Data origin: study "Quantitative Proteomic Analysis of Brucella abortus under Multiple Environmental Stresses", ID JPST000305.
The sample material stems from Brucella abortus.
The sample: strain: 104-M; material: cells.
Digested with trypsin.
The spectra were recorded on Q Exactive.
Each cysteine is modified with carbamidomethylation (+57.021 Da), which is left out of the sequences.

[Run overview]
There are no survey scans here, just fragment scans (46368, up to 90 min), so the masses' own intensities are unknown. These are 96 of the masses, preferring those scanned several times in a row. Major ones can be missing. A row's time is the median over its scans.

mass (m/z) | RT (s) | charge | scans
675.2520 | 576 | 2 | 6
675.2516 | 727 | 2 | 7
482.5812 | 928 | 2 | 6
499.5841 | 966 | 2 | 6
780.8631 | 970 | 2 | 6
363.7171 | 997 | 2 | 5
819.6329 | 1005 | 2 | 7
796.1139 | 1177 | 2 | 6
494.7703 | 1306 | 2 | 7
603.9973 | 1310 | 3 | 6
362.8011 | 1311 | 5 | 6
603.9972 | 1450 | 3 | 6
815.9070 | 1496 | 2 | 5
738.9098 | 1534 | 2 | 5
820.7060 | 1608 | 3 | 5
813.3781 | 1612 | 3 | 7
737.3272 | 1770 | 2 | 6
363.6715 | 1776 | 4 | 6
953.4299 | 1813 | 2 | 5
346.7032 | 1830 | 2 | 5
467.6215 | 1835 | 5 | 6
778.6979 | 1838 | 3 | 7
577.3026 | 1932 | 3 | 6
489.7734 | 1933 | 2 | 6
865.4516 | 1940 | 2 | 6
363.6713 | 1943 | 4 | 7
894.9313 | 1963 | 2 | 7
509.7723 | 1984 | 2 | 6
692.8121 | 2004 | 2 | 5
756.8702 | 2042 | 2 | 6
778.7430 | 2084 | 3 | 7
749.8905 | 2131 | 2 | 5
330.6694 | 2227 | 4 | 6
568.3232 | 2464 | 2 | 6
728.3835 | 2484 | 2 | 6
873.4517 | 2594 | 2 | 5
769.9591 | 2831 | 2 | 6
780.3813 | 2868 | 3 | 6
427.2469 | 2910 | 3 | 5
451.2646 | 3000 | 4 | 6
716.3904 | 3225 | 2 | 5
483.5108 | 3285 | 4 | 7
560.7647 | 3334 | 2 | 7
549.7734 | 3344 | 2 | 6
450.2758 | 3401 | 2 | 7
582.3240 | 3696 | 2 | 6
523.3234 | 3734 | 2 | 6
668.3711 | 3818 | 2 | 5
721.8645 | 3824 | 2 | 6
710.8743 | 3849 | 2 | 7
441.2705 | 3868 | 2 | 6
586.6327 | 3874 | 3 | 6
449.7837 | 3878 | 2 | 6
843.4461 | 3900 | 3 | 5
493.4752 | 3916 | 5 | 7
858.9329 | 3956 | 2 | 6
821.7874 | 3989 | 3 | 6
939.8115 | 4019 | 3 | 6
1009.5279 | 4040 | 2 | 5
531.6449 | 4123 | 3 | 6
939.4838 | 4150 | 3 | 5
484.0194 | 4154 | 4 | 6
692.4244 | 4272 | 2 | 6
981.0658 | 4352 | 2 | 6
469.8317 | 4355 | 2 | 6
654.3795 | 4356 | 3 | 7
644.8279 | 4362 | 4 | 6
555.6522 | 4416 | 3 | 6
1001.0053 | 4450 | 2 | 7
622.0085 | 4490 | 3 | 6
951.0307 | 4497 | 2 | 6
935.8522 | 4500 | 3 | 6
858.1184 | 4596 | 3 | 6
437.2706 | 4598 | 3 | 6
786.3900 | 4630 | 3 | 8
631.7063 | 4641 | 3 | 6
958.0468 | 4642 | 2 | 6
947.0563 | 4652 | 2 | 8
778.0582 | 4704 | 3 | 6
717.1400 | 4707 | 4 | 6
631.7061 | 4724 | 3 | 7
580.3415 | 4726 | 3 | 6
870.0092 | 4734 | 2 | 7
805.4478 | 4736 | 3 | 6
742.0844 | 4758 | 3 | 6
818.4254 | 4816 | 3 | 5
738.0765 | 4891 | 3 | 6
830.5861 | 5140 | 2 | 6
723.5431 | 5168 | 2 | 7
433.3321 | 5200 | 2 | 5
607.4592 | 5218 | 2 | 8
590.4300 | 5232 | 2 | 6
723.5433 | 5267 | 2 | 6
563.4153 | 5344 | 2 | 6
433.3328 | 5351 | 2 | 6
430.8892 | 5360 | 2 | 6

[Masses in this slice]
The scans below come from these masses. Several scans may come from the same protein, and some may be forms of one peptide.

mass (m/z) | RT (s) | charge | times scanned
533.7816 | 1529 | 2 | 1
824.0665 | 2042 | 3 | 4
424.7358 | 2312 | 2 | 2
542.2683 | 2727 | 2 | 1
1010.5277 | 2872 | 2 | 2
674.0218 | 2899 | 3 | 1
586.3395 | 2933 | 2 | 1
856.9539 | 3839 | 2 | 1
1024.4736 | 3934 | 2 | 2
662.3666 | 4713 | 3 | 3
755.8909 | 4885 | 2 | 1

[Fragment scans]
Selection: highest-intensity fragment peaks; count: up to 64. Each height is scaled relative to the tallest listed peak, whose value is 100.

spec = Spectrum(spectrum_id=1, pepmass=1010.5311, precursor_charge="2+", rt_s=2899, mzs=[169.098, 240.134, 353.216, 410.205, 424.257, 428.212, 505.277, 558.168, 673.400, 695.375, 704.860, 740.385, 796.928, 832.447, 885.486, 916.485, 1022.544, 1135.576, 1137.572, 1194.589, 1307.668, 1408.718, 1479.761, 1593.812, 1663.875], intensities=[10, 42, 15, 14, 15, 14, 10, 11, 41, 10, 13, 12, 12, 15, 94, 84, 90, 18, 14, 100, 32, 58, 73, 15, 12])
Assigned peaks: 673.400 is y7+ | 885.486 is y9+ +PD | 1022.544 is y10+ +H | 1137.572 is y11+ +D | 1194.589 is y12+ +G | 1307.668 is y13+ +L | 1408.718 is y14+ +T | 704.860 is y14++ | 1479.761 is y15+ +A | 740.385 is y15++ | 796.928 is y16++ +L | 1663.875 is y17+ +A | 832.447 is y17++ | 916.485 is y19++ +PA | 428.212 is b5+ | 1135.576 is b12+ | 410.205 is b5-H2O+ | 695.375 is b8-H2O+ | 169.098 is internal PA | 240.134 is internal PAA | 353.216 is internal PAAL | 424.257 is internal PAALA
Suggested sequence: STPAALATLGDHPDGGAITVR, probability 99%

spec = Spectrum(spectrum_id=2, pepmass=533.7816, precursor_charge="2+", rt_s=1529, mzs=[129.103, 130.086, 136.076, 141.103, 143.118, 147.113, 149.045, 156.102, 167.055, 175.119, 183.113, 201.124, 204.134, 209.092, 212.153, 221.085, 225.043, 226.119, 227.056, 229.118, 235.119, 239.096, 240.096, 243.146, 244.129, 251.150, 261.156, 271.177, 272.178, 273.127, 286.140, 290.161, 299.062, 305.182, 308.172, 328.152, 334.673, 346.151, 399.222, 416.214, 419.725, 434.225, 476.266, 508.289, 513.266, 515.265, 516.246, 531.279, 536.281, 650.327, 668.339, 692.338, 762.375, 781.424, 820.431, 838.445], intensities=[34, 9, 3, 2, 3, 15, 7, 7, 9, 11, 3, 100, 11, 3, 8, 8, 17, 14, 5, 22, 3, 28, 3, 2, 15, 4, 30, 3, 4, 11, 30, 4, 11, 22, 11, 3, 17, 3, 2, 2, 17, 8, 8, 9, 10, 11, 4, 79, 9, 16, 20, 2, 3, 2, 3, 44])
Assigned peaks: 147.113 is y1+ +K | 204.134 is y2+ +G | 305.182 is y3+ +T | 434.225 is y4+ +E | 531.279 is y5+ +P | 668.339 is y6+ +H | 334.673 is y6++ | 781.424 is y7+ +L | 838.445 is y8+ +G | 419.725 is y8++ | 476.266 is y9++ +I | 229.118 is b2+ +DI | 286.140 is b3+ +G | 399.222 is b4+ +L | 536.281 is b5+ +H | 762.375 is b7+ +PE | 129.103 is y1-H2O+ | 130.086 is y1-NH3+ | 416.214 is y4-H2O+ | 513.266 is y5-H2O+ | 650.327 is y6-H2O+ | 820.431 is y8-H2O+ | 201.124 is a2+ | 508.289 is a5+ | 235.119 is internal HP | 251.150 is internal LH | 308.172 is internal GLH | 328.152 is internal PET
Suggested sequence: DIGLHPETGK, probability 99%

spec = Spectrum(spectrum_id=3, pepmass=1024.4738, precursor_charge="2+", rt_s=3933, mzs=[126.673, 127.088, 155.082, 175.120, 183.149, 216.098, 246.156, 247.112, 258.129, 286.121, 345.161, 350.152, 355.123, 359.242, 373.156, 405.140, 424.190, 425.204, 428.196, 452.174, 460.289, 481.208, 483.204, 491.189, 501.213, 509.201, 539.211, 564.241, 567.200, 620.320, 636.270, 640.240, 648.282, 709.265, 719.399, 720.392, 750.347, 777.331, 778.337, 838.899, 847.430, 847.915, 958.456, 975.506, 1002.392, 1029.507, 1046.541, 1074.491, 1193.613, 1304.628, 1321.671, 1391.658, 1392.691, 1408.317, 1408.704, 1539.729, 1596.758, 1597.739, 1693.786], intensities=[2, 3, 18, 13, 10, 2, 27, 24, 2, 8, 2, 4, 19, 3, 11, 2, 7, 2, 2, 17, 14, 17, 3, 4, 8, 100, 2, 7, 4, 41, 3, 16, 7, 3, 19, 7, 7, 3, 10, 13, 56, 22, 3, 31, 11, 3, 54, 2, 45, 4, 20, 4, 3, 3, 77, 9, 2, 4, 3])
Assigned peaks: none
Suggested sequence: none found

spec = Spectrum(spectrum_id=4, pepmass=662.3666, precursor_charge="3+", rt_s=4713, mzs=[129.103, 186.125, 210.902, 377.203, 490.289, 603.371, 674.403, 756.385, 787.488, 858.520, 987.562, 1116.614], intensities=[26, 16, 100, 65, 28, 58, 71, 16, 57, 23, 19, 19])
Assigned peaks: 377.203 is y3+ +TEK | 490.289 is y4+ +I | 603.371 is y5+ +L | 674.403 is y6+ +A | 787.488 is y7+ +L | 858.520 is y8+ +A | 987.562 is y9+ +E | 1116.614 is y10+ +E | 186.125 is b2+ +GK | 756.385 is b8+ | 129.103 is y1-H2O+
Suggested sequence: GKDPASVTLEEALALITEK, probability 99%

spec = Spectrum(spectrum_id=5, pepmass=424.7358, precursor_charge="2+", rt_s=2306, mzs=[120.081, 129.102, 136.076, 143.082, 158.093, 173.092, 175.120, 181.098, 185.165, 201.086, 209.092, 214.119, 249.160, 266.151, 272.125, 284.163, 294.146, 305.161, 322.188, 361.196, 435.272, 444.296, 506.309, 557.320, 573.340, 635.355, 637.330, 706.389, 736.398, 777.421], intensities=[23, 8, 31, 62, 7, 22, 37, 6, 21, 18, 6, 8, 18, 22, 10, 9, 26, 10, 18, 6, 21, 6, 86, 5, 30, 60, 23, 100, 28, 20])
Assigned peaks: 175.120 is y1+ +R | 322.188 is y2+ +F | 435.272 is y3+ +L | 506.309 is y4+ +A | 635.355 is y5+ +E | 706.389 is y6+ +A | 777.421 is y7+ +A | 143.082 is b2+ +AA | 214.119 is b3+ +A | 158.093 is y1-NH3+ | 305.161 is y2-NH3+ | 173.092 is internal AE-CO | 201.086 is internal AE | 272.125 is internal AAE | 120.081 is Imm-F
Suggested sequence: AAAEALFR, probability 99%

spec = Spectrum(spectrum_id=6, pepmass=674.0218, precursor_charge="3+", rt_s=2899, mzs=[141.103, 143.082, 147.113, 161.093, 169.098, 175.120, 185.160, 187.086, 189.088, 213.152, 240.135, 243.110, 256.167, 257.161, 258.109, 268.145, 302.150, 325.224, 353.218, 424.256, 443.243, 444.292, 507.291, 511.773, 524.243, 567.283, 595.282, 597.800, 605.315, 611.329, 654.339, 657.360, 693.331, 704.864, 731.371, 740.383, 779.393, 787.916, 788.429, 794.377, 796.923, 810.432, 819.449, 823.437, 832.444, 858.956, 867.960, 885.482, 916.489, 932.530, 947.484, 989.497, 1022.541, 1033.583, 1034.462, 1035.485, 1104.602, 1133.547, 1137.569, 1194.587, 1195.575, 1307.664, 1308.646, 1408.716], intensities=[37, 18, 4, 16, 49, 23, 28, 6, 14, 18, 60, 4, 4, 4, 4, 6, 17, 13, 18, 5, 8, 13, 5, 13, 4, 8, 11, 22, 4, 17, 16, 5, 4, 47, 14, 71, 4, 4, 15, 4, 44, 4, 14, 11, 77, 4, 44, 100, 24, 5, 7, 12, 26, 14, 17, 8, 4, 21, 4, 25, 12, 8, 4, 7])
Same neutral mass as scan 1, at another charge and at about the same time. The peaks in common include that scan's y12+, y13+, y14+, y14++, y15++, y16++, y17++ and y19++.
Assigned peaks: 175.120 is y1+ +R | 788.429 is y8+ | 885.482 is y9+ +P | 443.243 is y9++ | 1022.541 is y10+ +H | 511.773 is y10++ | 1137.569 is y11+ +D | 1194.587 is y12+ +G | 597.800 is y12++ | 1307.664 is y13+ +L | 654.339 is y13++ | 1408.716 is y14+ +T | 704.864 is y14++ | 740.383 is y15++ +A | 796.923 is y16++ +L | 832.444 is y17++ +A | 867.960 is y18++ +A | 916.489 is y19++ +P | 611.329 is y19+++ | 189.088 is b2+ +ST | 257.161 is y2-NH3+ | 731.371 is y15-H2O++ | 787.916 is y16-H2O++ | 823.437 is y17-H2O++ | 858.956 is y18-H2O++ | 161.093 is a2+ | 141.103 is internal PA-CO | 143.082 is internal AA | 169.098 is internal PA | 240.135 is internal PAA | 256.167 is internal AAL | 353.218 is internal PAAL | 424.256 is internal PAALA
Suggested sequence: STPAALATLGDHPDGGAITVR, probability 99%
Looks chimeric with: GANATLTIDLETK, 2+, precursor 673.86. Ions: 147.113 is y1+ | 243.110 is b3+ | 605.315 is y5+ | 819.449 is y7+ | 932.530 is y8+ | 1033.583 is y9+

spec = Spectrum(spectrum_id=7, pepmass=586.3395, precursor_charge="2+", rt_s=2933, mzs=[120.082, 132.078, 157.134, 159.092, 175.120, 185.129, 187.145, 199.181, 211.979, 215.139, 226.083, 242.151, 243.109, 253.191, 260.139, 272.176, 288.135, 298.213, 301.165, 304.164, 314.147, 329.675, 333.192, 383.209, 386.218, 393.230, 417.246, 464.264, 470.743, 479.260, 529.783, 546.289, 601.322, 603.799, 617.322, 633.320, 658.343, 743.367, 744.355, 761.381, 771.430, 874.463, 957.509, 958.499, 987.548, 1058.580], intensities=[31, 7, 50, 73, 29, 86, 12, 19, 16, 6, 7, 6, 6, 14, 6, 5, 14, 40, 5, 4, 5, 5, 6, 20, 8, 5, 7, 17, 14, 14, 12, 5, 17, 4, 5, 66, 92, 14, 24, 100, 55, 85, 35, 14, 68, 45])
Assigned peaks: 175.120 is y1+ +R | 304.164 is y2+ +E | 417.246 is y3+ +I | 546.289 is y4+ +E | 633.320 is y5+ +S | 761.381 is y6+ +Q | 874.463 is y7+ +L | 987.548 is y8+ +L | 1058.580 is y9+ +A | 185.129 is b2+ +IA | 298.213 is b3+ +L | 743.367 is y6-H2O+ | 744.355 is y6-NH3+ | 157.134 is a2+ | 242.151 is internal LQ
Suggested sequence: IALLQSEIER, probability 99%
Looks chimeric with: ITWLGHAAFR, 2+, precursor 586.32. Ions: 215.139 is b2+ | 464.264 is y4+ | 601.322 is y5+ | 658.343 is y6+ | 771.430 is y7+ | 957.509 is y8+

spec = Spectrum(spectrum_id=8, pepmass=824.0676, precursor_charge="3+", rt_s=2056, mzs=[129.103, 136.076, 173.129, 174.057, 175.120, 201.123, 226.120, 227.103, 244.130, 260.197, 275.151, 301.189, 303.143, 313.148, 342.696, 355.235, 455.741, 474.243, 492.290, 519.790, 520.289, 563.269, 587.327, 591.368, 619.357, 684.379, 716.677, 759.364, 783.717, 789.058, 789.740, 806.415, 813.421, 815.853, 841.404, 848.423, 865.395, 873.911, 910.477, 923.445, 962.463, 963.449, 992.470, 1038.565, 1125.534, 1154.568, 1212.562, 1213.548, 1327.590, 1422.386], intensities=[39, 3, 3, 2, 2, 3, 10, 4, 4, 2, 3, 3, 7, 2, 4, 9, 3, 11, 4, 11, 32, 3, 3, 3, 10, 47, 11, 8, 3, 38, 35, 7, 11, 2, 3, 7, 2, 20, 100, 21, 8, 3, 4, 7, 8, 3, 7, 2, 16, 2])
Assigned peaks: none
Suggested sequence: unidentified

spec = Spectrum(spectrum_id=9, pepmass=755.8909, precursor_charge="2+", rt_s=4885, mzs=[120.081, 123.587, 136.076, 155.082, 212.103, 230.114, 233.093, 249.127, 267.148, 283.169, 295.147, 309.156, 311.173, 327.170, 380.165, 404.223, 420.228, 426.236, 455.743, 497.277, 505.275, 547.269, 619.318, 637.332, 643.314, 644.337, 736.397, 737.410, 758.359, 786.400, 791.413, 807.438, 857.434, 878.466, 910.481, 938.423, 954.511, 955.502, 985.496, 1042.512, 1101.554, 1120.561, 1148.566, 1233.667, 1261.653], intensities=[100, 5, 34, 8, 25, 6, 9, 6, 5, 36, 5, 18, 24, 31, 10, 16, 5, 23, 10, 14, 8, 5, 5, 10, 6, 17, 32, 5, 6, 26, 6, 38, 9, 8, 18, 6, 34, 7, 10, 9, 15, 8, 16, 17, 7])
Assigned peaks: none
Suggested sequence: unassigned
Some peaks fit a peptide that may have been co-isolated: WGVSAAAPVAVAAAGGAAPAAAAEEK, 3+, precursor 755.40. Ions: 547.269 is y5+ | 786.400 is y8+ | 857.434 is y9+ | 910.481 is b10+ | 985.496 is y11+ | 1042.512 is y12+

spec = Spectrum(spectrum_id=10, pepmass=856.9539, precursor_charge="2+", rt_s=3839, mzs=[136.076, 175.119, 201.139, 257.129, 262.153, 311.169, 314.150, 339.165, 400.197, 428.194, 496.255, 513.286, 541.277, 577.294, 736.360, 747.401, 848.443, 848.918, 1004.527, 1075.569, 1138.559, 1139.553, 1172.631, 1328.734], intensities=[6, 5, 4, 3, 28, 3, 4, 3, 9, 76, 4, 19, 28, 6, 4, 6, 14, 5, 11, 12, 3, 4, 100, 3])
Assigned peaks: none
Suggested sequence: unassigned

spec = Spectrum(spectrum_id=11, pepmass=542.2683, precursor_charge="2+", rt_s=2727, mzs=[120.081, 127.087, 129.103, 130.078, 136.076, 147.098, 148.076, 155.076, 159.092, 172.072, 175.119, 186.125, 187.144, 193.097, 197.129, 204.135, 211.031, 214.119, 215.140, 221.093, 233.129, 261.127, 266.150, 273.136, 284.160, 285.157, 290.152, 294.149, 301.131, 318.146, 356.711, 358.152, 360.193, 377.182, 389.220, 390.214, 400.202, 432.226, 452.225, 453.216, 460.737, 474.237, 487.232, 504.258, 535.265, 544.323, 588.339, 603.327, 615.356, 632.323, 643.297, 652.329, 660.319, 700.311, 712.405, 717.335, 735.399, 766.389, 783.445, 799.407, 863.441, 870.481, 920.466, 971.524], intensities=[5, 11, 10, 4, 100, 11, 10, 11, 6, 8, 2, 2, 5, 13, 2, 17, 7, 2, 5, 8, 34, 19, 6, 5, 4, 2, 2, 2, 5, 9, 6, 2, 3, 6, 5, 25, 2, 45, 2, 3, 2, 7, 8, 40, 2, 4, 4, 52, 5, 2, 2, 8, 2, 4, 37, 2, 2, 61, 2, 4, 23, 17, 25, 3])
Assigned peaks: 204.135 is y2+ +GK | 390.214 is y3+ +W | 504.258 is y4+ +N | 603.327 is y5+ +V | 766.389 is y6+ +Y | 863.441 is y7+ +P | 432.226 is y7++ | 920.466 is y8+ +G | 460.737 is y8++ | 221.093 is b2+ +YG | 318.146 is b3+ +P | 129.103 is y1-H2O+ | 186.125 is y2-H2O+ | 487.232 is y4-NH3+ | 452.225 is y8-NH3++ | 193.097 is a2+ | 290.152 is a3+ | 214.119 is internal VN | 233.129 is internal PY-CO | 261.127 is internal PY | 273.136 is internal NW-CO | 301.131 is internal NW | 358.152 is internal NWG | 360.193 is internal PYV | 377.182 is internal YVN | 400.202 is internal VNW | 474.237 is internal PYVN | 660.319 is internal PYVNW | 717.335 is internal PYVNWG | 136.076 is Imm-Y | 159.092 is Imm-W
Suggested sequence: YGPYVNWGK, probability 99%

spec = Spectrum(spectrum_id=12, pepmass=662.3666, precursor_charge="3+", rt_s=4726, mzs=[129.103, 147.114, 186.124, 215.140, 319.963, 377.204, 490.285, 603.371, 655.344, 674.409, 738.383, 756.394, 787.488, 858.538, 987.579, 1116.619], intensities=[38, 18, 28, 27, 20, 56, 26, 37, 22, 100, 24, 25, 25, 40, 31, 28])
The same precursor as scan 4 and at about the same time. Shared peaks include that scan's y3+, y4+, y5+, y6+, y7+, y8+, y9+ and y10+.
Assigned peaks: 147.114 is y1+ +K | 377.204 is y3+ +TE | 490.285 is y4+ +I | 603.371 is y5+ +L | 674.409 is y6+ +A | 787.488 is y7+ +L | 858.538 is y8+ +A | 987.579 is y9+ +E | 1116.619 is y10+ +E | 186.124 is b2+ +GK | 655.344 is b7+ | 756.394 is b8+ +T | 129.103 is y1-H2O+ | 738.383 is b8-H2O+ | 215.140 is internal TL
Suggested sequence: GKDPASVTLEEALALITEK, probability 99%

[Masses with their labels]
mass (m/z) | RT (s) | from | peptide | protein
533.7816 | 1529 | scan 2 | DIGLHPETGK | topA
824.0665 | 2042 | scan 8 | unknown | -
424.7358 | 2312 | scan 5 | AAAEALFR | DUF1192 domain-containing protein (Q57BE1)
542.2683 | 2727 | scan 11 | YGPYVNWGK | topA
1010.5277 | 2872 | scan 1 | STPAALATLGDHPDGGAITVR | topA
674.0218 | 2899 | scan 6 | STPAALATLGDHPDGGAITVR | topA
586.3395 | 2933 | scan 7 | IALLQSEIER | DUF1192 domain-containing protein (Q57BE1)
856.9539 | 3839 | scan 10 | unknown | -
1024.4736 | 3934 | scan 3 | unknown | -
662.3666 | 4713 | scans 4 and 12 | GKDPASVTLEEALALITEK | topA
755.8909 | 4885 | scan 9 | unknown | -

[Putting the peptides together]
- Scans 1, 2, 4, 6, 11 and 12: 4 peptides of DNA topoisomerase 1 (topA, Q578A3). These scans cover residues 712-721, 774-794, 798-806 and 814-832 of its 877 residues.
- Scans 5 and 7: 2 peptides of DUF1192 domain-containing protein (BruAb1_1724, Q57BE1). These scans cover residues 34-43 and 56-63 of its 63 residues.